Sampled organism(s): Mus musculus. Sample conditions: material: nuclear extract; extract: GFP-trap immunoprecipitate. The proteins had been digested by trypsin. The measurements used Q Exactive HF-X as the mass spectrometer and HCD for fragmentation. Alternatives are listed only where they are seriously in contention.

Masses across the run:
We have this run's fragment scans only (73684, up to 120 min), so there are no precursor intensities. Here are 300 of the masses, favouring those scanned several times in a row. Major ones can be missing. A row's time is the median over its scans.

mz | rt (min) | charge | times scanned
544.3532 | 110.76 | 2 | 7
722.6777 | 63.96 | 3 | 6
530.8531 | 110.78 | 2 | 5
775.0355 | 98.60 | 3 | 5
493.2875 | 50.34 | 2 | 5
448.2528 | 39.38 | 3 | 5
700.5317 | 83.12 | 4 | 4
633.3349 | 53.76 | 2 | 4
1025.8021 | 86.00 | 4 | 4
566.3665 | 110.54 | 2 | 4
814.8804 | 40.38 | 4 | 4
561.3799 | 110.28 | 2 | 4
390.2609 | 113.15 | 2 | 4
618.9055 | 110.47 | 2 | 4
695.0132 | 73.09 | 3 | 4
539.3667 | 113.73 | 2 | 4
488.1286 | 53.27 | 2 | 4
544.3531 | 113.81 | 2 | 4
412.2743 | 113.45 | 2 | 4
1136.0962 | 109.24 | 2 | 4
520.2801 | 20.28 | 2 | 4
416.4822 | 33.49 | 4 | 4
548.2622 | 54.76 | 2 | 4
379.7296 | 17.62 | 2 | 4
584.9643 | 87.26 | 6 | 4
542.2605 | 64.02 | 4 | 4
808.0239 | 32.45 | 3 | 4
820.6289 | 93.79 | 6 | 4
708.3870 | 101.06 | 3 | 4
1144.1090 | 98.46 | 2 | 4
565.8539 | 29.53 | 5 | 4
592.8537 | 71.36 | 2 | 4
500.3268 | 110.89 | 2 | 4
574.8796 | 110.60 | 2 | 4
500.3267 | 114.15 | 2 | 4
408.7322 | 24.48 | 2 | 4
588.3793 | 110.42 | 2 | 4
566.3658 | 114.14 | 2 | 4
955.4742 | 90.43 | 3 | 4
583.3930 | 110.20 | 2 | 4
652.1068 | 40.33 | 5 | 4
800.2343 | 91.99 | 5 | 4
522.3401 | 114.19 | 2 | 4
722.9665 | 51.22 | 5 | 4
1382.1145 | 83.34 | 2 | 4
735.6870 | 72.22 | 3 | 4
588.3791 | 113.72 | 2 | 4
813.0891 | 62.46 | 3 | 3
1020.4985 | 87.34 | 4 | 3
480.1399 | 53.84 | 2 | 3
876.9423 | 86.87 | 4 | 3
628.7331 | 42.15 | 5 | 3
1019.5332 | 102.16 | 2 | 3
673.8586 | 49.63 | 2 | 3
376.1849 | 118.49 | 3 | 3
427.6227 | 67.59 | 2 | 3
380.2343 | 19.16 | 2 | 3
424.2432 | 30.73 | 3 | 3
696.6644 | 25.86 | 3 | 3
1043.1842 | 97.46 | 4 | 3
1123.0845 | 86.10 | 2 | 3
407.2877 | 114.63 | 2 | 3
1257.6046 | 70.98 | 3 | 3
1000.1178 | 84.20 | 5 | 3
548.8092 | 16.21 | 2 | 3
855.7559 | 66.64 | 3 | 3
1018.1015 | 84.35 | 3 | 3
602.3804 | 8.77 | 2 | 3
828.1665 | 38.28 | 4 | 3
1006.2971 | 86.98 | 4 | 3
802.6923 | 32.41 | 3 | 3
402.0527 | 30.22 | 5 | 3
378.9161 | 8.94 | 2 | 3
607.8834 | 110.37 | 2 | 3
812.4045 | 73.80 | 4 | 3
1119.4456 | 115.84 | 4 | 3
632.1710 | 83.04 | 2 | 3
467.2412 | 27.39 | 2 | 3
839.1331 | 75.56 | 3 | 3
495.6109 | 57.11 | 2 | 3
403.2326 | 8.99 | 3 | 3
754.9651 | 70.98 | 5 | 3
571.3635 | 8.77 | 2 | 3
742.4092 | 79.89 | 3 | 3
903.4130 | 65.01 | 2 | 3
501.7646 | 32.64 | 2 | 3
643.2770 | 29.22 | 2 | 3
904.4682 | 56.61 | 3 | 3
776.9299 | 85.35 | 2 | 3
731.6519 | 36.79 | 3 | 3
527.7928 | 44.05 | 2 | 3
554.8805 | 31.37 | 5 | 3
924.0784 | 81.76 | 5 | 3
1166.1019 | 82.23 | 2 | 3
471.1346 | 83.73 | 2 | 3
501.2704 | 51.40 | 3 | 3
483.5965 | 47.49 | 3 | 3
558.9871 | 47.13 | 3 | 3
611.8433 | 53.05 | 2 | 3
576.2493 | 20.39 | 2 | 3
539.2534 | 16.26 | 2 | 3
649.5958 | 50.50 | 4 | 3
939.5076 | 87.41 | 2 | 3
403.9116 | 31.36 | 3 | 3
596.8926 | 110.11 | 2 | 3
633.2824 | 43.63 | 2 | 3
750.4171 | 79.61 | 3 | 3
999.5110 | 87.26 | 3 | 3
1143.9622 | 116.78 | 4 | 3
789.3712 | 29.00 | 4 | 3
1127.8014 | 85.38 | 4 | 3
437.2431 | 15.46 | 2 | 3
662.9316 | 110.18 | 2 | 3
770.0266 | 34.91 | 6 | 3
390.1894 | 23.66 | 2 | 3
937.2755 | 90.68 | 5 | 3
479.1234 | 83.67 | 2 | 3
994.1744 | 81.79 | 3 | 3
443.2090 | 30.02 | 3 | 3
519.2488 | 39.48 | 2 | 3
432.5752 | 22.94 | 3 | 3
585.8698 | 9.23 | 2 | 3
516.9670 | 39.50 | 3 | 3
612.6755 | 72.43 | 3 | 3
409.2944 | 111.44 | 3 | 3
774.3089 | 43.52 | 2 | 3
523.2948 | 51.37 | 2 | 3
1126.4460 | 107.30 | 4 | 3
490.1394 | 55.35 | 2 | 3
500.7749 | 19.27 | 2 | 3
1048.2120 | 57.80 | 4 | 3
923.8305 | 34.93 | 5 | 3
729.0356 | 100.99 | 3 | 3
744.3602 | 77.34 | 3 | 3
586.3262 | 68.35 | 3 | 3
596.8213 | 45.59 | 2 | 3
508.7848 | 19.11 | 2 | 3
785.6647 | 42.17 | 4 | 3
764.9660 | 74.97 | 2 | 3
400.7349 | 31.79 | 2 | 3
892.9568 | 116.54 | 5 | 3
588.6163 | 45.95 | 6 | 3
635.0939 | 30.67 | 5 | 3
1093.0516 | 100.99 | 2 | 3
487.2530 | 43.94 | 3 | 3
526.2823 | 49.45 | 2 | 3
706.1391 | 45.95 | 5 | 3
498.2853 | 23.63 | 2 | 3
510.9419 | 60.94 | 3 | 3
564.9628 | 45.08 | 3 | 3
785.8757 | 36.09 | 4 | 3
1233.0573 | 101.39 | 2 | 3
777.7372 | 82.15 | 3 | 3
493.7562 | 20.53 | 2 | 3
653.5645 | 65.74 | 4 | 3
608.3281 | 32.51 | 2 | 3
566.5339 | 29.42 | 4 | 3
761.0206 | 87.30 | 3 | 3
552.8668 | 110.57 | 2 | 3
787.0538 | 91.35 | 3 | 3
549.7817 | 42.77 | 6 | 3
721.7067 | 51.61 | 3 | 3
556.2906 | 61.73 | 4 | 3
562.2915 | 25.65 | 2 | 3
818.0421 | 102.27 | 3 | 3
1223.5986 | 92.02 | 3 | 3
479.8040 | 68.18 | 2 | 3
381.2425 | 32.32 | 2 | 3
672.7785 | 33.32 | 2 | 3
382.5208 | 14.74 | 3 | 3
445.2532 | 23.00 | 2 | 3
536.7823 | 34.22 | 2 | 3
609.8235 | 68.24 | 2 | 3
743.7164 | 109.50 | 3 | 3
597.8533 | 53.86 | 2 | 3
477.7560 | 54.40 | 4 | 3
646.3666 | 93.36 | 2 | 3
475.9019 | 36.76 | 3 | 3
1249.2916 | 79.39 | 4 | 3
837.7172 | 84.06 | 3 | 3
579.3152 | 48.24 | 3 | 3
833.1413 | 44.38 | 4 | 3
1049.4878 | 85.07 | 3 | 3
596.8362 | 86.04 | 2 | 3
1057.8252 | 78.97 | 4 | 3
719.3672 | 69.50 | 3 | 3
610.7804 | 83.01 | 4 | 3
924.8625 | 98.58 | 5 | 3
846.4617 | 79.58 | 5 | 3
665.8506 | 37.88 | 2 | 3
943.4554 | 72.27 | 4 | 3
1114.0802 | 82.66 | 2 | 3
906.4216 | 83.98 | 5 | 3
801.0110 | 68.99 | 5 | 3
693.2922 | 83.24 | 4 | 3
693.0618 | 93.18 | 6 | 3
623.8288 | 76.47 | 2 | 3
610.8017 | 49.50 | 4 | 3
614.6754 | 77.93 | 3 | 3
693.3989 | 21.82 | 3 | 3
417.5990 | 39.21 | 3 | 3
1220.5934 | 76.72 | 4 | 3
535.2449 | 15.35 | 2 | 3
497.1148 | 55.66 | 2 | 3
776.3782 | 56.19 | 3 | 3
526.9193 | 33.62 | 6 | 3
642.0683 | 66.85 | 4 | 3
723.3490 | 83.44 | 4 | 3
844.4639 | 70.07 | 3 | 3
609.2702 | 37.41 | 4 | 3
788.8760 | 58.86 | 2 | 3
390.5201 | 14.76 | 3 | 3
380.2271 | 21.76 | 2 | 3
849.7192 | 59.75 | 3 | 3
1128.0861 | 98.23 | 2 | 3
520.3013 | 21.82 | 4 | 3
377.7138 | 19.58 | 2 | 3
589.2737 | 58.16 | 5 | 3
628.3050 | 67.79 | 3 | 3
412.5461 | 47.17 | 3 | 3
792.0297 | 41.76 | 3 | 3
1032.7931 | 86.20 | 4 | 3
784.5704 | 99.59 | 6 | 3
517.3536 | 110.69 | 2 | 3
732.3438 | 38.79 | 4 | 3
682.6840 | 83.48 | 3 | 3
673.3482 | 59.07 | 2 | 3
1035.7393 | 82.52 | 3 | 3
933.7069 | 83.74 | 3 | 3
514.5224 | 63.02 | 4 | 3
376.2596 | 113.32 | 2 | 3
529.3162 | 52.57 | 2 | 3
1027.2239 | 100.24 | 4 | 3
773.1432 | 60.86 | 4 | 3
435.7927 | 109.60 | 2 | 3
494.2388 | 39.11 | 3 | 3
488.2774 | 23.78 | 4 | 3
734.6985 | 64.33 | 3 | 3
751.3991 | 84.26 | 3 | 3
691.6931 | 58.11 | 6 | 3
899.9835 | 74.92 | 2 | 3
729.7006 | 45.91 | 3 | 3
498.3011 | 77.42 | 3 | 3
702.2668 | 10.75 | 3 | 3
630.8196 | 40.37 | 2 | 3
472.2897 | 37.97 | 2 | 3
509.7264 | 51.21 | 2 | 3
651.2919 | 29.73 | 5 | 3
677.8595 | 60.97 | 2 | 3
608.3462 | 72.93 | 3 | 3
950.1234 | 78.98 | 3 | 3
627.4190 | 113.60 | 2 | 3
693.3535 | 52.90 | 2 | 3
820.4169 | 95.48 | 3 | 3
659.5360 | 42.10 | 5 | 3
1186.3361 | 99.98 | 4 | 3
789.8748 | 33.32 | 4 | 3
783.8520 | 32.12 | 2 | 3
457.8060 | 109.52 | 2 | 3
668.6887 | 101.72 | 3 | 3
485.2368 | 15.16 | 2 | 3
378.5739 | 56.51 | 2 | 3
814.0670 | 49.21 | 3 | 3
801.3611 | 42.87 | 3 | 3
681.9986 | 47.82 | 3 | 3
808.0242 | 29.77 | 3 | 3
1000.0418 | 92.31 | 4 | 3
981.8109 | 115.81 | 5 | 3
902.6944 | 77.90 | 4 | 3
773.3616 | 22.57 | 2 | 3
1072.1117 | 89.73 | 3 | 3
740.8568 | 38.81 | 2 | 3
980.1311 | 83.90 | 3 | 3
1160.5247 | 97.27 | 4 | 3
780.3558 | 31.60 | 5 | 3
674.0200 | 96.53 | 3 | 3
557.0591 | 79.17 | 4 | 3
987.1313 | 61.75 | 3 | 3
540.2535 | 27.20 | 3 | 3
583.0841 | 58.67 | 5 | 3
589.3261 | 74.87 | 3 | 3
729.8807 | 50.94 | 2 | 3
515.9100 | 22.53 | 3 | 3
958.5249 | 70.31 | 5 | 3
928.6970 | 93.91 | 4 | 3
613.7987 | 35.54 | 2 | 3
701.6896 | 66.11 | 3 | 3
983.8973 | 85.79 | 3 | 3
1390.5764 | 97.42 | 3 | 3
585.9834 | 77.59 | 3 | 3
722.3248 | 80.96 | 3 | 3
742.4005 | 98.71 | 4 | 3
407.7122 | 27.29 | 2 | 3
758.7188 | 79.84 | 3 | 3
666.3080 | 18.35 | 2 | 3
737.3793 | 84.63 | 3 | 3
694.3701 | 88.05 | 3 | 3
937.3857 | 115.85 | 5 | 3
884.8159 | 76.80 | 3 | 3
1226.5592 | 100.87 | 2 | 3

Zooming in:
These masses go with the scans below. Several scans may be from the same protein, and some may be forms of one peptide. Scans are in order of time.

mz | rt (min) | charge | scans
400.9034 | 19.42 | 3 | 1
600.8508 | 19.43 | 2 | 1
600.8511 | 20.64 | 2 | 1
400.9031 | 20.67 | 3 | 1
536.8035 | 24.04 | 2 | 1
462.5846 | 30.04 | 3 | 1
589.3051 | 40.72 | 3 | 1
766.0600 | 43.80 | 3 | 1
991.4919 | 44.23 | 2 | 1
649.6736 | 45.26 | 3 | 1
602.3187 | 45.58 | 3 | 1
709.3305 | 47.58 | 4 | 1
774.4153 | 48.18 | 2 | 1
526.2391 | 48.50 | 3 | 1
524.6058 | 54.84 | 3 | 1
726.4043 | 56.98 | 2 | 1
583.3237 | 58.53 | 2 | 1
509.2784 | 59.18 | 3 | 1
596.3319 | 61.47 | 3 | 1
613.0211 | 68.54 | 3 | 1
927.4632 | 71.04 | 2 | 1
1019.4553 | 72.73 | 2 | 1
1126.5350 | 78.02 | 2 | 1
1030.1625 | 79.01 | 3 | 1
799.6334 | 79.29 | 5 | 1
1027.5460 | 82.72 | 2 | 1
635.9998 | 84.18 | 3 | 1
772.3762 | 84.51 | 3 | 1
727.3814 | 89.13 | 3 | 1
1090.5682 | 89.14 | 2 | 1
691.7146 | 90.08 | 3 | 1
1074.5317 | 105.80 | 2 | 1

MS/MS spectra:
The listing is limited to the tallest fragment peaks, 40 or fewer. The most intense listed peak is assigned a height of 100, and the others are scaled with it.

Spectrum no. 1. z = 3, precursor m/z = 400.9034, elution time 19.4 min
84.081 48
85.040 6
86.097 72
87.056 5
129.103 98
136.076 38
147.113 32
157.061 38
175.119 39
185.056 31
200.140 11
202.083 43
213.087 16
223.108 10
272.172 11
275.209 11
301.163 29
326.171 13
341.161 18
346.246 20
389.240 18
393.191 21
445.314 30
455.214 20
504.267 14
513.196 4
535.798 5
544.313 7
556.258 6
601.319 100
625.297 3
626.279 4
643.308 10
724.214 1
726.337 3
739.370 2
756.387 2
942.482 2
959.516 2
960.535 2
Identified fragments: {"84.081": "immonium K-NH3", "86.097": "immonium L/I", "87.056": "immonium N", "129.103": "y1-H2O", "147.113": "y1", "275.209": "y2", "346.246": "y3", "445.314": "y4", "455.214": "b4-NH3", "535.798": "y10-NH3++", "544.313": "y10++", "625.297": "b6-H2O", "626.279": "b6-NH3", "643.308": "b6", "739.370": "b7-NH3", "756.387": "b7", "942.482": "y9-NH3", "959.516": "y9"}
Putative IDs:
- IKDDNGLVAKK [99%]
Source protein: Twinkle mtDNA helicase (Twnk, Q8CIW5)

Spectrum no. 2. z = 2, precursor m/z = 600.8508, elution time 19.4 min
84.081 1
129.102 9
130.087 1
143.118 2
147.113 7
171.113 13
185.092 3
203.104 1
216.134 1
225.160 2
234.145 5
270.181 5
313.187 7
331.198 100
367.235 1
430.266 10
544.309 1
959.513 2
Same neutral mass as scan 1, in a different charge state and at about the same time. The peaks in common include scan 1's y1, y9 and y10++.
Identified fragments: {"84.081": "immonium K-NH3", "129.102": "y1-H2O", "130.087": "y1-NH3", "147.113": "y1", "225.160": "b2-NH3", "544.309": "y10++", "959.513": "y9"}
Putative IDs:
- IKDDNGLVAKK [90%]
Source protein: Twinkle mtDNA helicase (Twnk, Q8CIW5)

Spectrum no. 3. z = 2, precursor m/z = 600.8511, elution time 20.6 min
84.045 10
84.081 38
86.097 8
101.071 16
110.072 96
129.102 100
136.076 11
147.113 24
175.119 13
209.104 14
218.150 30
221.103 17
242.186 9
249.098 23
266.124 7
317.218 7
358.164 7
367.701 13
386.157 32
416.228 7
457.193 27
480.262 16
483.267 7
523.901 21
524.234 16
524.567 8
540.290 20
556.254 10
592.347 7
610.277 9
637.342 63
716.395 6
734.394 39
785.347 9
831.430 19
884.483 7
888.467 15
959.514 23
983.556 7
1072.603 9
Identified fragments: {"84.081": "immonium K-NH3", "86.097": "immonium L/I", "129.102": "y1-H2O", "147.113": "y1", "218.150": "y2", "242.186": "b2", "317.218": "y3", "480.262": "y9++", "716.395": "y7", "884.483": "b8", "959.514": "y9", "983.556": "b9", "1072.603": "y10"}
Putative IDs:
- KIKDDNGLVAK [99%]
Source protein: Twinkle mtDNA helicase (Twnk, Q8CIW5)

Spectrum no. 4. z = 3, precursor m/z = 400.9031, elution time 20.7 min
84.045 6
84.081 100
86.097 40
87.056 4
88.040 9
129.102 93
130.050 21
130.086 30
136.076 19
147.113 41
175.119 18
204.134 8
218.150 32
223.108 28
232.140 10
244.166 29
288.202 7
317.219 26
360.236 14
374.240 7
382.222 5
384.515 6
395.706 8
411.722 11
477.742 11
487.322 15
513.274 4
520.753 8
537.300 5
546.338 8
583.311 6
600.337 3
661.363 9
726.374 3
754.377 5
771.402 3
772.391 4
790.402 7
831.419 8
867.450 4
The same neutral mass as scan 3, at another charge and at about the same time. Shared peaks include that scan's y1, y2 and y3.
Identified fragments: {"84.081": "immonium K-NH3", "86.097": "immonium L/I", "87.056": "immonium N", "88.040": "immonium D", "129.102": "y1-H2O", "130.086": "y1-NH3", "147.113": "y1", "218.150": "y2", "244.166": "y5++", "317.219": "y3", "487.322": "y5", "583.311": "b5-NH3", "600.337": "b5", "754.377": "b7-NH3", "771.402": "b7", "831.419": "y8", "867.450": "b8-NH3"}
Putative IDs:
- KIKDDNGLVAK [99%]
Source protein: Twinkle mtDNA helicase (Twnk, Q8CIW5)

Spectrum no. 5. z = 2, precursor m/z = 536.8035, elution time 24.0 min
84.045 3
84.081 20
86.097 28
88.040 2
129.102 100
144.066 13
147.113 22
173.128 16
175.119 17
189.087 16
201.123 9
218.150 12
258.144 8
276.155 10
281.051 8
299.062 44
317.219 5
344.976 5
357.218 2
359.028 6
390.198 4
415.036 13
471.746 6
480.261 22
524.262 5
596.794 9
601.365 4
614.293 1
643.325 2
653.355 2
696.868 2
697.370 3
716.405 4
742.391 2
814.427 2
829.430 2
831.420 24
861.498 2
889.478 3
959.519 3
Against scan 2, this peptide measures about 128.09 Da lighter. The peaks in common include that scan's y1. Shifted by that mass, divided by the ion's charge: scan 2's y9 to 831.420 (y8 here), y10++ to 480.261 (y9++ here).
Identified fragments: {"84.081": "immonium K-NH3", "86.097": "immonium L/I", "88.040": "immonium D", "129.102": "y1-H2O", "147.113": "y1", "201.123": "y2-NH3", "218.150": "y2", "317.219": "y3", "357.218": "b3", "471.746": "y9-NH3++", "480.261": "y9++", "601.365": "y6", "716.405": "y7", "831.420": "y8", "959.519": "y9"}
Putative IDs:
- IKDDNGLVAK [99%]
Source protein: Twinkle mtDNA helicase (Twnk, Q8CIW5)

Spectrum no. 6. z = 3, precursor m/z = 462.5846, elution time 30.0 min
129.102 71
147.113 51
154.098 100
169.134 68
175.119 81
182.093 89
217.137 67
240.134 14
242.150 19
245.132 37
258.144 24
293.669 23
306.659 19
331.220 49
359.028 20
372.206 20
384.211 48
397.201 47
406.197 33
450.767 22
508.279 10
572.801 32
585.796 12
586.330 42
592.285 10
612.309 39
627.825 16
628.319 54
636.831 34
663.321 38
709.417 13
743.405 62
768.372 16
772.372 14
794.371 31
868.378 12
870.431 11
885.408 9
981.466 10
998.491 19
Identified fragments: {"129.102": "y1-H2O", "147.113": "y1", "242.150": "b2", "258.144": "y2-NH3", "450.767": "y7++", "508.279": "y8++", "572.801": "y9++", "627.825": "y10-H2O++", "628.319": "y10-NH3++", "636.831": "y10++", "981.466": "b8-NH3", "998.491": "b8"}
Putative IDs:
- IQEDNRLELQK [99%]
Source protein: Splicing factor Cactin (Cactin, Q9CS00)

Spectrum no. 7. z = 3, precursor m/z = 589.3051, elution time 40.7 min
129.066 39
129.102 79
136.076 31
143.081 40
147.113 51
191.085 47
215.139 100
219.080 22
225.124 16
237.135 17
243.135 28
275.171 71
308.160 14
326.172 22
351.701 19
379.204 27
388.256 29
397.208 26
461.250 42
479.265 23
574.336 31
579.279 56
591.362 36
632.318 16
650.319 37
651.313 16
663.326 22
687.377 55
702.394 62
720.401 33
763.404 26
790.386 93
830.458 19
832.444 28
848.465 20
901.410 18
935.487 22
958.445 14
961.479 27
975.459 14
Identified fragments: {"129.066": "int(AG)", "129.102": "y1-H2O", "147.113": "y1", "215.139": "a2", "225.124": "b2-H2O", "237.135": "int(VH)", "243.135": "b2", "275.171": "y3", "351.701": "b6-H2O++", "388.256": "y4", "461.250": "b4-H2O", "479.265": "b4", "574.336": "b5-H2O", "579.279": "y12-NH3++", "687.377": "y7", "702.394": "b6-H2O", "720.401": "b6", "790.386": "y8", "830.458": "b8-H2O", "848.465": "b8", "901.410": "y9-NH3", "958.445": "y10-NH3", "975.459": "y10"}
Putative IDs:
- EIVHIQAGQCGNQIGAK [50%]
- EIVHLQAGQCGNQIGAK [50%]
Source protein: Tubulin beta-5 chain (Tubb5, P99024) (or a close relative)

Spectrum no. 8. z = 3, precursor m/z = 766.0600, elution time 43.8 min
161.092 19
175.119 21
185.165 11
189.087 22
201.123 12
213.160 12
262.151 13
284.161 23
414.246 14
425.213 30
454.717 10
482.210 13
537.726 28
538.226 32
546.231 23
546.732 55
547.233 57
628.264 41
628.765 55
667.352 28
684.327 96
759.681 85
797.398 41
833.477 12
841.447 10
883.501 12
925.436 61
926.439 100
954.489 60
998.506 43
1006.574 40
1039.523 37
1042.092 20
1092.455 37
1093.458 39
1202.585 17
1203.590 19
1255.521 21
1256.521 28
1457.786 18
Identified fragments: {"161.092": "a2", "189.087": "b2", "284.161": "b3-H2O", "684.327": "b7-H2O", "833.477": "y7", "841.447": "y15++", "954.489": "y17++", "1457.786": "y13"}
Putative IDs:
- TSLSPESHPIEDGITLSQKEK [90%]
Source protein: PWWP domain-containing DNA repair factor 3A (Pwwp3a, Q6DID5)

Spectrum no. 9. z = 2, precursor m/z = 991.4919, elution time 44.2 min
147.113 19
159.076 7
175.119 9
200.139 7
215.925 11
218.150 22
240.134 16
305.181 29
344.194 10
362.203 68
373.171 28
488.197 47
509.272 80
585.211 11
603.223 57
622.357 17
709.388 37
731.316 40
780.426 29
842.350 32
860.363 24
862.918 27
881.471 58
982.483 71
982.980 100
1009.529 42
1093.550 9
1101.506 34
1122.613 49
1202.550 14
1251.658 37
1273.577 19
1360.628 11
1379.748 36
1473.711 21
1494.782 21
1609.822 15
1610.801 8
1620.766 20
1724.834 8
Identified fragments: {"147.113": "y1", "159.076": "int(AS)", "200.139": "y2-H2O", "218.150": "y2", "240.134": "b2-H2O", "305.181": "y3", "344.194": "y4-H2O", "362.203": "y4", "373.171": "b3", "488.197": "b4", "509.272": "y5", "585.211": "b5-H2O", "603.223": "b5", "622.357": "y6", "709.388": "y7", "731.316": "b6", "780.426": "y8", "842.350": "b7-H2O", "860.363": "b7", "862.918": "y16++", "881.471": "y9", "982.483": "prec-H2O++", "982.980": "prec-NH3++", "1009.529": "y10", "1101.506": "b9", "1122.613": "y11", "1202.550": "b10", "1251.658": "y12", "1273.577": "b11", "1360.628": "b12", "1379.748": "y13", "1473.711": "b13", "1494.782": "y14", "1609.822": "y15", "1620.766": "b14", "1724.834": "y16"}
Putative IDs:
- KEDDDKELQTASIFGSAK [99%]
Source protein: Twinkle mtDNA helicase (Twnk, Q8CIW5)

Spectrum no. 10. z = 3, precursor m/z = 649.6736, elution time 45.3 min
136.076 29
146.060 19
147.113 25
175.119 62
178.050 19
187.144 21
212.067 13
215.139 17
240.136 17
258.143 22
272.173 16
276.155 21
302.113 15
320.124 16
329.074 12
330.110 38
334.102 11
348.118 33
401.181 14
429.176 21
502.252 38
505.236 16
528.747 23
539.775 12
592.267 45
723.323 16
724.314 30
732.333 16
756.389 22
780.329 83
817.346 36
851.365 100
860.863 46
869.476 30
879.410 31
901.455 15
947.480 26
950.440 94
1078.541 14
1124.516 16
Identified fragments: {"147.113": "y1", "240.136": "b2-NH3", "258.143": "y2-H2O", "276.155": "y2", "502.252": "y4", "539.775": "y9++", "756.389": "b6", "869.476": "b7", "879.410": "y7", "901.455": "y15-NH3++", "950.440": "y8", "1078.541": "y9"}
Putative IDs:
- KQQEELLKAFETPEEK [99%]
Source protein: Splicing factor Cactin (Cactin, Q9CS00)

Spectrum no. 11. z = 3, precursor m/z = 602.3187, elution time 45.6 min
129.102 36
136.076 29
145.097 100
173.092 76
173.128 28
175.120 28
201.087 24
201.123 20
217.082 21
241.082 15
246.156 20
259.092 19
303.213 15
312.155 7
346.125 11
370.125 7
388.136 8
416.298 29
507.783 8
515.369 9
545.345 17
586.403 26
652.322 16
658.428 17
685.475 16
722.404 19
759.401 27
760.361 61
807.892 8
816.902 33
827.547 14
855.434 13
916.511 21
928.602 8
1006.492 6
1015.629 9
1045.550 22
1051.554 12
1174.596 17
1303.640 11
Identified fragments: {"175.120": "y1", "303.213": "y2", "416.298": "y3", "515.369": "y4", "586.403": "y5", "685.475": "y6", "759.401": "y15++", "827.547": "y8", "928.602": "y9", "1015.629": "y10"}
Putative IDs:
- SSLGQDSDSTAAVAVLKR [99%]
Source protein: MIT domain-containing protein 1 (Mitd1, Q8VDV8)
Probably mixed in: TALSEEEEEELELRK (3+), giving b2 173.092, y4 545.345, y5 658.428, y7 916.511, y8 1045.550, y9 1174.596, y10 1303.640

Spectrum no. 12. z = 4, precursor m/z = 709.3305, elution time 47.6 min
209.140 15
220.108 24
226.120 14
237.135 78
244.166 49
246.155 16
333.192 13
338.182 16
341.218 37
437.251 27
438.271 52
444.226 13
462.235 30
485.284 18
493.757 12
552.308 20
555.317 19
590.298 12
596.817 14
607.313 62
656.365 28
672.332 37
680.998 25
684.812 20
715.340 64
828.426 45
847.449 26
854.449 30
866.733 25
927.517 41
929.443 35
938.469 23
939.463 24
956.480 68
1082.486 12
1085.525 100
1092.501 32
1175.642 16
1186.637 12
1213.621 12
Identified fragments: {"209.140": "a2", "237.135": "b2", "244.166": "y2", "338.182": "b3", "341.218": "y3", "438.271": "y4", "866.733": "y21+++", "929.443": "y8", "1092.501": "y9"}
Putative IDs:
- VHTGFEWNKYNQTHYDFDNPPPK [90%]
Source protein: Splicing factor Cactin (Cactin, Q9CS00)

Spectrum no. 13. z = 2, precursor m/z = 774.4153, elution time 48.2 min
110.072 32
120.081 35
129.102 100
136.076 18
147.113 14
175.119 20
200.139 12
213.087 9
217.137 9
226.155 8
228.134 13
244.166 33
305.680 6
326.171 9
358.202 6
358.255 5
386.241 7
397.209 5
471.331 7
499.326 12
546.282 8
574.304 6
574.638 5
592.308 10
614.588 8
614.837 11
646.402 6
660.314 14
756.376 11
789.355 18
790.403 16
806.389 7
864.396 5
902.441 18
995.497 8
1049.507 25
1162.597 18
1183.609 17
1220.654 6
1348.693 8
Identified fragments: {"120.081": "immonium F", "129.102": "y1-H2O", "147.113": "y1", "200.139": "b2", "226.155": "y2-H2O", "244.166": "y2", "386.241": "b4", "471.331": "a5", "499.326": "b5", "660.314": "y6", "789.355": "y7", "902.441": "y8", "1049.507": "y9", "1162.597": "y10", "1348.693": "y12"}
Putative IDs:
- KASVLFIEGNMNPK [99%]
Source protein: PWWP domain-containing DNA repair factor 3A (Pwwp3a, Q6DID5)

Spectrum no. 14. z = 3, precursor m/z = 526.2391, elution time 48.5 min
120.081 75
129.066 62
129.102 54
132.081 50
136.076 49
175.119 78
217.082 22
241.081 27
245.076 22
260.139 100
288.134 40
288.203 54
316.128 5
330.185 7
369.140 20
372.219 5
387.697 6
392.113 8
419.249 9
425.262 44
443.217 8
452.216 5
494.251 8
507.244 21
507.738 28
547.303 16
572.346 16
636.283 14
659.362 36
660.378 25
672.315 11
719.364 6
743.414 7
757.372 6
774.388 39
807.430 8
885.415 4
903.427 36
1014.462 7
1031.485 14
Identified fragments: {"120.081": "immonium F", "175.119": "y1", "217.082": "int(ED-CO)", "245.076": "int(ED)", "260.139": "a2", "288.134": "b2", "288.203": "y2", "316.128": "int(WE)", "330.185": "y5++", "387.697": "y6++", "425.262": "y3", "443.217": "y7-H2O++", "452.216": "y7++", "507.244": "y8-H2O++", "507.738": "y8-NH3++", "636.283": "y10-H2O++", "659.362": "y5", "774.388": "y6", "885.415": "y7-H2O", "903.427": "y7", "1014.462": "y8-NH3", "1031.485": "y8"}
Putative IDs:
- TWEEQEDSFHLR [99%]
Source protein: Splicing factor Cactin (Cactin, Q9CS00)

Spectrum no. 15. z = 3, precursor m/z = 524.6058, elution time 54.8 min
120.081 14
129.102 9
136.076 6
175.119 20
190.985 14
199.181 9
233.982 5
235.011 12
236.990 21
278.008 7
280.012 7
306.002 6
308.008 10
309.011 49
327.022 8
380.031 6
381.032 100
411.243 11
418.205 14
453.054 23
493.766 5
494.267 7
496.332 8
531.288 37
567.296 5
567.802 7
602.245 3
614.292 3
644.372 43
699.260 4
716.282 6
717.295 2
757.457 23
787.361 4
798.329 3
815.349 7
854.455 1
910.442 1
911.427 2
Identified fragments: {"175.119": "y1", "418.205": "y3", "531.288": "y4", "602.245": "b6", "644.372": "y5", "699.260": "b7-NH3", "716.282": "b7", "757.457": "y6", "787.361": "a8", "798.329": "b8-NH3", "815.349": "b8"}
Putative IDs:
- ASQEADNVLILQDR [99%]
Source protein: Twinkle mtDNA helicase (Twnk, Q8CIW5)

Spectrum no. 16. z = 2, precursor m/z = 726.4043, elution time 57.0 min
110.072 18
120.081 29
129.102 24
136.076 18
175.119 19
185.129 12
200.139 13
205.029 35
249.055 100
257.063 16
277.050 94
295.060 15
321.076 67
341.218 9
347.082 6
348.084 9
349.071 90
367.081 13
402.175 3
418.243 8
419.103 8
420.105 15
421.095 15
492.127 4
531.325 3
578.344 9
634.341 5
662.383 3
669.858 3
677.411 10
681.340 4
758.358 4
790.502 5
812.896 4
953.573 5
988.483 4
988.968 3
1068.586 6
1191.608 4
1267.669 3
Identified fragments: {"120.081": "immonium F", "129.102": "y1-H2O", "136.076": "immonium Y", "185.129": "b2", "578.344": "y5", "634.341": "y11++", "669.858": "y12++", "677.411": "y6", "758.358": "b7-NH3", "790.502": "y7", "953.573": "y8", "1068.586": "y9", "1267.669": "y11"}
Putative IDs:
- IAAQDYIVGAFRK [99%]
Source protein: Twinkle mtDNA helicase (Twnk, Q8CIW5)

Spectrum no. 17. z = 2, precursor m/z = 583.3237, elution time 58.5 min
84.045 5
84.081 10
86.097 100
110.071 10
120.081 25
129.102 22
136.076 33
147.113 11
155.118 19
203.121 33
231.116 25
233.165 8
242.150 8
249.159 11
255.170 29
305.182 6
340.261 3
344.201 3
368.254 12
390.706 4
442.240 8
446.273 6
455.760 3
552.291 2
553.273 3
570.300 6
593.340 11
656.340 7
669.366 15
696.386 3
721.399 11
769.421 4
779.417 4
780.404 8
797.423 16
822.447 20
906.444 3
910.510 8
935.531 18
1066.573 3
Identified fragments: {"84.045": "immonium Q-NH3", "86.097": "immonium L/I", "120.081": "immonium F", "203.121": "a2", "231.116": "b2", "344.201": "b3", "446.273": "y4", "593.340": "y5", "721.399": "y6", "822.447": "y7", "935.531": "y8", "1066.573": "y9"}
Putative IDs:
- VMLTQFAVTR [99%]
Source protein: Twinkle mtDNA helicase (Twnk, Q8CIW5)

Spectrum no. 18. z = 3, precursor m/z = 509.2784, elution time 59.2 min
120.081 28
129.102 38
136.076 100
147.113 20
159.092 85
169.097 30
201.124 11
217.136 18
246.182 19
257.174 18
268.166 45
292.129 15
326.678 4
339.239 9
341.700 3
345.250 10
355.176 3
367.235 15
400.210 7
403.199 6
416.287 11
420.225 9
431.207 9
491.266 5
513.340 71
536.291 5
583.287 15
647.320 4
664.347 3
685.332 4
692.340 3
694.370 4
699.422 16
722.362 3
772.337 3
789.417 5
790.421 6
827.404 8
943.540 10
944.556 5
Identified fragments: {"120.081": "immonium F", "129.102": "y1-H2O", "136.076": "immonium Y", "147.113": "y1", "159.092": "immonium W", "169.097": "int(PA)", "246.182": "y2", "257.174": "y5++", "268.166": "int(PAV)", "292.129": "b2", "341.700": "y6-NH3++", "345.250": "y3", "355.176": "int(WPA)", "367.235": "int(PAVV)", "403.199": "b3-NH3", "416.287": "y4", "420.225": "b3", "431.207": "int(PFW)", "513.340": "y5", "536.291": "int(KYPF)", "583.287": "b4", "699.422": "y6", "827.404": "b6", "943.540": "y8"}
Putative IDs:
- YQKYPFWPAVVK [99%]
Source protein: PWWP domain-containing DNA repair factor 3A (Pwwp3a, Q6DID5)

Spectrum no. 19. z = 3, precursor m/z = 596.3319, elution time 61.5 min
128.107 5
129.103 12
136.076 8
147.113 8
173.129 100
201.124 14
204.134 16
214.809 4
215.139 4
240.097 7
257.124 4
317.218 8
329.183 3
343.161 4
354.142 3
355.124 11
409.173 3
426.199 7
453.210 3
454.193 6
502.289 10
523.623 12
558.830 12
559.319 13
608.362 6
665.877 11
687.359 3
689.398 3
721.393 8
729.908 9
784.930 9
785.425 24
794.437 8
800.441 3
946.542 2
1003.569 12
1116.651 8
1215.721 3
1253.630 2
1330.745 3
Identified fragments: {"129.103": "y1-H2O", "147.113": "y1", "173.129": "a2", "201.124": "b2", "204.134": "y2", "257.124": "int(QQ)", "317.218": "y3", "329.183": "b3", "343.161": "int(QDV)", "502.289": "y9++", "558.830": "y10++", "608.362": "y11++", "665.877": "y12++", "689.398": "y6", "721.393": "y13-NH3++", "729.908": "y13++", "784.930": "y14-H2O++", "785.425": "y14-NH3++", "946.542": "y8", "1003.569": "y9", "1116.651": "y10", "1215.721": "y11", "1330.745": "y12"}
Putative IDs:
- SIQQDVLGTRFPQLGK [99%]
Source protein: PWWP domain-containing DNA repair factor 3A (Pwwp3a, Q6DID5)

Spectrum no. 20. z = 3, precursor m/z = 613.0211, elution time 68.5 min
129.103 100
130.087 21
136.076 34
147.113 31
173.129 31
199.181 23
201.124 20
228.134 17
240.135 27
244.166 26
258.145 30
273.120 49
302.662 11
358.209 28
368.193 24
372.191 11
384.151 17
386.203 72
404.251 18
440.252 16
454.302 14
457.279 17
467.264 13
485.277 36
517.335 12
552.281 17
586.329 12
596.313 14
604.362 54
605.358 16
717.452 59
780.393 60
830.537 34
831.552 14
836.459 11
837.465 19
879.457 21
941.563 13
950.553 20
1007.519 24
Identified fragments: {"129.103": "y1-H2O", "130.087": "y1-NH3", "147.113": "y1", "173.129": "int(LS-CO)", "201.124": "int(LS)", "228.134": "int(VQ)", "240.135": "b2-H2O", "258.145": "b2", "404.251": "y3", "454.302": "int(VQIL)", "517.335": "y4", "552.281": "b4", "604.362": "y5", "717.452": "y6", "780.393": "b6", "830.537": "y7", "837.465": "b14-NH3++", "879.457": "b7", "941.563": "y8-NH3", "1007.519": "b8"}
Putative IDs:
- KEFFLDVQILSLKEK [99%]
Source protein: PWWP domain-containing DNA repair factor 3A (Pwwp3a, Q6DID5)

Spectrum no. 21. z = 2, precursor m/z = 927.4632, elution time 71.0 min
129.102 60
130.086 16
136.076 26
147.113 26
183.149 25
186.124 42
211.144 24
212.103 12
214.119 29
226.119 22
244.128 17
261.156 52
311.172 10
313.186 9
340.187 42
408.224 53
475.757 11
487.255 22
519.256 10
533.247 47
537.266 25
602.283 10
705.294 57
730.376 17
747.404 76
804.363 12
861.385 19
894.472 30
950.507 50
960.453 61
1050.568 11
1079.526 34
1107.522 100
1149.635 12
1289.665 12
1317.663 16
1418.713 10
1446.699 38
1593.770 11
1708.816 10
Identified fragments: {"129.102": "y1-H2O", "130.086": "y1-NH3", "147.113": "y1", "183.149": "int(PL-CO)", "211.144": "int(PL)", "244.128": "y2-NH3", "261.156": "y2", "340.187": "int(PLE)", "408.224": "y3", "487.255": "int(FPLE)", "519.256": "y4-H2O", "533.247": "b4", "537.266": "y4", "705.294": "b6", "730.376": "y6-NH3", "747.404": "y6", "804.363": "b7", "861.385": "b8", "894.472": "y7", "960.453": "b9", "1050.568": "y9", "1079.526": "a10", "1107.522": "b10", "1149.635": "y10", "1289.665": "a12", "1317.663": "b12", "1418.713": "a13", "1446.699": "b13", "1593.770": "b14"}
Putative IDs:
- NRFDGDVGVFPLEFNK [99%]
Source protein: Twinkle mtDNA helicase (Twnk, Q8CIW5)

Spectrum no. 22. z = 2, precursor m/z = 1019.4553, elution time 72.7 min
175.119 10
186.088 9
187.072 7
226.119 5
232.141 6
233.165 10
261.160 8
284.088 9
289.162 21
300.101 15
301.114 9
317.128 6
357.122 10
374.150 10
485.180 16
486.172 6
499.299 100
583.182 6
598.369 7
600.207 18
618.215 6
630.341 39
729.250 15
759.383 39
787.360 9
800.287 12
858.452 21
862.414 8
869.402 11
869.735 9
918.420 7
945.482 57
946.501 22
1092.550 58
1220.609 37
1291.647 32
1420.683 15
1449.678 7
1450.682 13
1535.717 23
Identified fragments: {"175.119": "y1", "186.088": "int(GQ)", "187.072": "b2", "232.141": "y2", "289.162": "y3", "300.101": "b3-H2O", "301.114": "int(GQD)", "317.128": "int(MGQ)", "357.122": "b4-H2O", "374.150": "int(GMGQ)", "485.180": "b5-H2O", "499.299": "y5", "600.207": "b6-H2O", "618.215": "b6", "630.341": "y6", "729.250": "b7-H2O", "759.383": "y7", "800.287": "b8-H2O", "858.452": "y8", "945.482": "y9", "1092.550": "y10", "1220.609": "y11", "1291.647": "y12", "1420.683": "y13", "1535.717": "y14"}
Putative IDs:
- EGMGQDEAQFSVEMPLGGR [99%]
Source protein: Splicing factor Cactin (Cactin, Q9CS00)

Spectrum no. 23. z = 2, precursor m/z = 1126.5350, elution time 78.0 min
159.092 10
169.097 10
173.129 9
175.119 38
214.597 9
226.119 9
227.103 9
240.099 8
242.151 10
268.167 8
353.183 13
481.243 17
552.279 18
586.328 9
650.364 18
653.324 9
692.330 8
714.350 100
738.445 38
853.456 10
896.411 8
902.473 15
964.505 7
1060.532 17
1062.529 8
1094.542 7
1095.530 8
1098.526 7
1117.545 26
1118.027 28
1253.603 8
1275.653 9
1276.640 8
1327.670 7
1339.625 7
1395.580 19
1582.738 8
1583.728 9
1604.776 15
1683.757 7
Identified fragments: {"175.119": "y1", "240.099": "b2", "242.151": "int(QL)", "353.183": "b3", "481.243": "b4", "552.279": "b5", "653.324": "b6", "692.330": "b7-H2O", "714.350": "y12++", "738.445": "y5", "896.411": "b9", "964.505": "y7-H2O", "1118.027": "prec-NH3++", "1339.625": "y11-NH3", "1683.757": "y15-NH3"}
Putative IDs:
- [-17.0265]-QQLQATGDASESAEDIFFRR [99%]
Source protein: Splicing factor Cactin (Cactin, Q9CS00)

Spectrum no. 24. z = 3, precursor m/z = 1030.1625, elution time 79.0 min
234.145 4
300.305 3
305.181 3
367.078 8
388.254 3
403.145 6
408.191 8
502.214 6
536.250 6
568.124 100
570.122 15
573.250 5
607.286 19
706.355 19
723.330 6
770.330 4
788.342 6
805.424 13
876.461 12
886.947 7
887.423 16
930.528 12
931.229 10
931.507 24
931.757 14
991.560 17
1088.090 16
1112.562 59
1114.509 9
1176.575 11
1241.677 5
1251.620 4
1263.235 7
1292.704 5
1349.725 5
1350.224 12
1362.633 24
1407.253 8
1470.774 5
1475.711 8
Identified fragments: {"234.145": "y2", "305.181": "y3", "403.145": "b4", "408.191": "y4", "502.214": "b5", "536.250": "y5", "573.250": "b6", "607.286": "y6", "706.355": "y7", "770.330": "b8-H2O", "788.342": "b8", "805.424": "y8", "876.461": "y9", "886.947": "y18++", "1114.509": "b12-H2O", "1176.575": "y12", "1362.633": "y14", "1475.711": "y15"}
Putative IDs:
- TDADVASQVSSAPSPSLLGEDGQAVVAQCASK [99%]
Source protein: PWWP domain-containing DNA repair factor 3A (Pwwp3a, Q6DID5)

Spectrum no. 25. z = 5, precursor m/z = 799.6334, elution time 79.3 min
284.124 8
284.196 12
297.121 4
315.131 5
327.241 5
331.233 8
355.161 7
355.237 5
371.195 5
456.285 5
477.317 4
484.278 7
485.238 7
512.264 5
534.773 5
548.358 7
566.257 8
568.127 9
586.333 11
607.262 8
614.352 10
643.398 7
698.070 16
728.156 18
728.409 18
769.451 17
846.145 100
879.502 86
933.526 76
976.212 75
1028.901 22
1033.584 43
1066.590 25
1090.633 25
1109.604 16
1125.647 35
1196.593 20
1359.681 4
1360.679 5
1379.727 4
Identified fragments: {"284.196": "b3", "297.121": "int(EGQ-H2O)", "315.131": "int(EGQ)", "327.241": "a4", "355.237": "b4", "371.195": "int(LGAE)", "456.285": "a5", "484.278": "b5", "512.264": "int(HNLF)", "643.398": "y11++", "698.070": "y18+++", "769.451": "y20+++", "846.145": "y22+++", "933.526": "y24+++", "976.212": "y25+++", "1196.593": "b12", "1359.681": "b13", "1360.679": "b13 13C"}
Putative IDs:
- LLGAEGQENGVQYVETTIPRPGVYHNLFGLPLISRR [90%]
Source protein: Twinkle mtDNA helicase (Twnk, Q8CIW5)

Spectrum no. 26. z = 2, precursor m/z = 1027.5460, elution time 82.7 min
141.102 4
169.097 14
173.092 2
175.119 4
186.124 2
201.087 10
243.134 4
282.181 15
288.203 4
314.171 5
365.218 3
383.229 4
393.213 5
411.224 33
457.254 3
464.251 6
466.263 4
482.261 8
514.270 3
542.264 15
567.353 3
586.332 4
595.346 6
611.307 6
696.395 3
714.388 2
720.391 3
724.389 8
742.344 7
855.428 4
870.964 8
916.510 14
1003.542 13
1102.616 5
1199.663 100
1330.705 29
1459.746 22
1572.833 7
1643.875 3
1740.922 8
Identified fragments: {"141.102": "int(PA-CO)", "169.097": "int(PA)", "173.092": "a2", "175.119": "y1", "201.087": "b2", "243.134": "int(LE)", "282.181": "int(ALP)", "288.203": "y2", "314.171": "b3", "383.229": "a4", "393.213": "b4-H2O", "411.224": "b4", "464.251": "b5-H2O", "482.261": "b5", "542.264": "int(PALEM)", "567.353": "a6", "595.346": "b6", "696.395": "a7", "720.391": "y6", "724.389": "b7", "855.428": "b8", "870.964": "y16++", "916.510": "y8", "1003.542": "y9", "1102.616": "y10", "1199.663": "y11", "1330.705": "y12", "1459.746": "y13", "1572.833": "y14", "1643.875": "y15", "1740.922": "y16"}
Putative IDs:
- EALPALEMPVSPVTTTEIR [99%]
Source protein: Twinkle mtDNA helicase (Twnk, Q8CIW5)

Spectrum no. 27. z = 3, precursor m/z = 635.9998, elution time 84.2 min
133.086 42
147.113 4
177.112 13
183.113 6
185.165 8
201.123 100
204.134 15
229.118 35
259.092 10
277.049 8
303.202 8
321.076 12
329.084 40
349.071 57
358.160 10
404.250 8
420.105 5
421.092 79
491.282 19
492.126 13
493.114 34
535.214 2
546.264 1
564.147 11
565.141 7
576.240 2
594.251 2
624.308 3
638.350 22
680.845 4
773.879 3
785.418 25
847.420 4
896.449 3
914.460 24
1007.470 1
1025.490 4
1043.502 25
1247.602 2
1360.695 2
Identified fragments: {"147.113": "y1", "185.165": "a2", "201.123": "y2-NH3", "624.308": "y11++", "680.845": "y12++", "773.879": "y13++", "847.420": "y14++", "1247.602": "y11", "1360.695": "y12"}
Putative IDs:
- IVFWLGDDLRSWEAAK [90%]
Source protein: Twinkle mtDNA helicase (Twnk, Q8CIW5)
Probably mixed in: DLEEFFSTVGK (2+), giving y2 204.134, b2 229.118, y3 303.202, b3 358.160, y4 404.250, y5 491.282, y6 638.350, y7 785.418, y8 914.460, y9 1043.502

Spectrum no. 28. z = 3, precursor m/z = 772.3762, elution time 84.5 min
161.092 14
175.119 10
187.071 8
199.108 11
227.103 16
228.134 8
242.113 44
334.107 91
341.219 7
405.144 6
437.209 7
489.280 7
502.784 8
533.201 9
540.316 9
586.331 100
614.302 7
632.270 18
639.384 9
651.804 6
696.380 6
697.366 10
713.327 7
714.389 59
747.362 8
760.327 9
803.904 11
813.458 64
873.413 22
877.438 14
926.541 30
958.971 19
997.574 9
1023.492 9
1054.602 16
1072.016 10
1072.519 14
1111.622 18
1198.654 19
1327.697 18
Identified fragments: {"175.119": "y1", "502.784": "y8++", "747.362": "y13++", "803.904": "y14++", "877.438": "y15++", "958.971": "y16++", "1023.492": "y17++", "1072.016": "y18++", "1072.519": "y18++ 13C"}
Putative IDs:
- ATPEYFLEACADNRDFAILR [90%]
Source protein: Splicing factor Cactin (Cactin, Q9CS00)

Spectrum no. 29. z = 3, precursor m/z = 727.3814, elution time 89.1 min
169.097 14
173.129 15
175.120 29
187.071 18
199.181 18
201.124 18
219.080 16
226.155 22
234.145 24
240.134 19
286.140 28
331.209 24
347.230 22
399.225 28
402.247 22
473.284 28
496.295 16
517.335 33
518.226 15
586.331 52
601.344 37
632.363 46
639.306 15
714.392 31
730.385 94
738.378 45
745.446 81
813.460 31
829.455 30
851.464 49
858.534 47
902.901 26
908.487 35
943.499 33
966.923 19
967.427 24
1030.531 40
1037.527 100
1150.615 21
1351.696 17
Identified fragments: {"173.129": "int(LS-CO)", "175.120": "y1", "187.071": "int(GE)", "201.124": "int(LS)", "331.209": "y3", "399.225": "int(EVLG)", "402.247": "y4", "473.284": "y5", "601.344": "y6", "639.306": "b5", "730.385": "y7", "738.378": "b6", "829.455": "y8", "851.464": "b7", "908.487": "b8", "943.499": "y9", "1030.531": "y10", "1037.527": "b9", "1150.615": "b10", "1351.696": "b12"}
Putative IDs:
- [-17.0265]-QLREEVLGELSNVEQAAGVR [99%]
Source protein: Twinkle mtDNA helicase (Twnk, Q8CIW5)

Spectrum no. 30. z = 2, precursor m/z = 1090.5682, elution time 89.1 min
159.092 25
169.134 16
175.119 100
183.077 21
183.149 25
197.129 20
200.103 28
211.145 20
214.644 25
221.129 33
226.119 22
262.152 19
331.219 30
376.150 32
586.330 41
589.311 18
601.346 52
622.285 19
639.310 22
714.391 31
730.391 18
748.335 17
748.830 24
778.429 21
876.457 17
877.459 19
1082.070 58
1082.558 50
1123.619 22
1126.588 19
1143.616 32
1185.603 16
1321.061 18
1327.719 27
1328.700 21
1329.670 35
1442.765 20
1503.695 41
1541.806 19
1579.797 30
The same neutral mass as scan 29, in a different charge state and at about the same time. Shared peaks include scan 29's b5, y1, y6 and y7.
Identified fragments: {"175.119": "y1", "197.129": "a2", "200.103": "int(AAG)", "601.346": "y6", "622.285": "b5-NH3", "639.310": "b5", "730.391": "y7", "1082.070": "prec-NH3++", "1126.588": "y11-NH3", "1143.616": "y11", "1329.670": "y13", "1442.765": "y14", "1541.806": "y15", "1579.797": "b14"}
Putative IDs:
- [-17.0265]-QLREEVLGELSNVEQAAGVR [90%]
Source protein: Twinkle mtDNA helicase (Twnk, Q8CIW5)

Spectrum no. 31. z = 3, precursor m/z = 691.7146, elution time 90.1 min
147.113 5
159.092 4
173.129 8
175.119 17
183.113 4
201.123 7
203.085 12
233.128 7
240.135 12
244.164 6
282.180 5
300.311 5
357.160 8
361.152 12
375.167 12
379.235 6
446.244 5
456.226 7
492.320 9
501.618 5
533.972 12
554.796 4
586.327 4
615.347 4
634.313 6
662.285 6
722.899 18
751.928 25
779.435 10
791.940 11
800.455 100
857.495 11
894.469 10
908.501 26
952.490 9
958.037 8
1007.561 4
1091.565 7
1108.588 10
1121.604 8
Identified fragments: {"173.129": "int(TV-CO)", "175.119": "y1", "183.113": "int(TV-H2O)", "201.123": "int(TV)", "203.085": "int(VC)", "240.135": "b3-H2O", "282.180": "int(PAL)", "361.152": "b4", "379.235": "int(LPPA)", "456.226": "b5-H2O", "492.320": "int(PPALL)", "554.796": "y8++", "751.928": "y12++", "791.940": "y13-NH3++", "800.455": "y13++", "908.501": "y15++", "958.037": "y16++", "1091.565": "y8-NH3", "1108.588": "y8"}
Putative IDs:
- GTVCLPPALLPYLEQFRR [90%]
Source protein: Twinkle mtDNA helicase (Twnk, Q8CIW5)

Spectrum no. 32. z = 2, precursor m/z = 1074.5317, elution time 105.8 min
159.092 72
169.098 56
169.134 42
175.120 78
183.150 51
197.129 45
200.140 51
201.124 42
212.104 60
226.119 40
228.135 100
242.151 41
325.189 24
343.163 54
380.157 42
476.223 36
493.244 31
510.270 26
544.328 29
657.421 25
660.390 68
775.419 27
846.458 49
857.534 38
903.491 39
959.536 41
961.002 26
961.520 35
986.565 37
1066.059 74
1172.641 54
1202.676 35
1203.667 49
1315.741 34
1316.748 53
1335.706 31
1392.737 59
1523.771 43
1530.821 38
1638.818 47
Identified fragments: {"159.092": "immonium W", "175.120": "y1", "212.104": "int(GGP)", "325.189": "int(PNL)", "380.157": "b5-NH3", "493.244": "b6-NH3", "510.270": "b6", "544.328": "y4", "857.534": "y7", "986.565": "y8", "1172.641": "y9", "1335.706": "y10", "1392.737": "y11", "1523.771": "y12", "1638.818": "y13"}
Putative IDs:
- AGGPNLDMGYWESLLQQLR [99%]
Source protein: Splicing factor Cactin (Cactin, Q9CS00)
Probably mixed in: NLDFQDVLDKLADMGIAIR (2+), giving b2 228.135, b3 343.163, y6 660.390, y7 775.419, y8 846.458, y9 959.536, y12 1315.741

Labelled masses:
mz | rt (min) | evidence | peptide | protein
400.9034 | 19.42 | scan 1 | IKDDNGLVAKK | Twnk
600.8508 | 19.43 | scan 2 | IKDDNGLVAKK | Twnk
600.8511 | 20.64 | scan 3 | KIKDDNGLVAK | Twnk
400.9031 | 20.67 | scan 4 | KIKDDNGLVAK | Twnk
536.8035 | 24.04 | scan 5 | IKDDNGLVAK | Twnk
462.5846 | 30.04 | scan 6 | IQEDNRLELQK | Cactin
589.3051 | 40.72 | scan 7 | EIVHIQAGQCGNQIGAK (I or L uncertain) | Tubb5 (or a close relative)
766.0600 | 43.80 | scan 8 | TSLSPESHPIEDGITLSQKEK | Pwwp3a
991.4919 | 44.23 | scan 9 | KEDDDKELQTASIFGSAK | Twnk
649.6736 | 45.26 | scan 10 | KQQEELLKAFETPEEK | Cactin
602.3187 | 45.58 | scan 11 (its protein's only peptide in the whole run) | SSLGQDSDSTAAVAVLKR | Mitd1 (rests on one peptide)
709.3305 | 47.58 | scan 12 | VHTGFEWNKYNQTHYDFDNPPPK | Cactin
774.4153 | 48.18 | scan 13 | KASVLFIEGNMNPK | Pwwp3a
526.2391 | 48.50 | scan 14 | TWEEQEDSFHLR | Cactin
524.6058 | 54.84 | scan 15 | ASQEADNVLILQDR | Twnk
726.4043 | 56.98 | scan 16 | IAAQDYIVGAFRK | Twnk
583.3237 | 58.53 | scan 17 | VMLTQFAVTR | Twnk
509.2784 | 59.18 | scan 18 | YQKYPFWPAVVK | Pwwp3a
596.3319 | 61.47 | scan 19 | SIQQDVLGTRFPQLGK | Pwwp3a
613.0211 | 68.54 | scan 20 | KEFFLDVQILSLKEK | Pwwp3a
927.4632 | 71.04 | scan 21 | NRFDGDVGVFPLEFNK | Twnk
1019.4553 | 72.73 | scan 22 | EGMGQDEAQFSVEMPLGGR | Cactin
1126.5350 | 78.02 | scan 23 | [-17.0265]-QQLQATGDASESAEDIFFRR | Cactin
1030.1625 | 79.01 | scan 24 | TDADVASQVSSAPSPSLLGEDGQAVVAQCASK | Pwwp3a
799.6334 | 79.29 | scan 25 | LLGAEGQENGVQYVETTIPRPGVYHNLFGLPLISRR | Twnk
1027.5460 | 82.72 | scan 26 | EALPALEMPVSPVTTTEIR | Twnk
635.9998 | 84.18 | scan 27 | IVFWLGDDLRSWEAAK | Twnk
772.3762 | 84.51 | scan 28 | ATPEYFLEACADNRDFAILR | Cactin
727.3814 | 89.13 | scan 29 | [-17.0265]-QLREEVLGELSNVEQAAGVR | Twnk
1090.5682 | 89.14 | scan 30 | [-17.0265]-QLREEVLGELSNVEQAAGVR | Twnk
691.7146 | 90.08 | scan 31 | GTVCLPPALLPYLEQFRR | Twnk
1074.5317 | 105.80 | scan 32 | AGGPNLDMGYWESLLQQLR | Cactin

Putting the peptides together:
- Scans 1, 2, 3, 4, 5, 9, 15, 16, 17, 21, 25, 26, 27, 29, 30 and 31: 13 peptides of Twinkle mtDNA helicase (Twnk, Q8CIW5). These scans cover residues 43-61, 222-257, 287-320, 373-392, 455-464, 533-545, 562-593, 609-624 and 641-652 of its 685 residues.
- Scans 6, 10, 12, 14, 22, 23, 28 and 32: 8 peptides of Splicing factor Cactin (Cactin, Q9CS00). These scans cover residues 173-188, 258-268, 301-312, 449-467, 604-623, 626-644, 663-685 and 704-723 of its 772 residues.
- Scans 8, 13, 18, 19, 20 and 24: 6 peptides of PWWP domain-containing DNA repair factor 3A (Pwwp3a, Q6DID5). These scans cover residues 34-48, 102-154, 391-402, 410-423 and 495-510 of its 682 residues.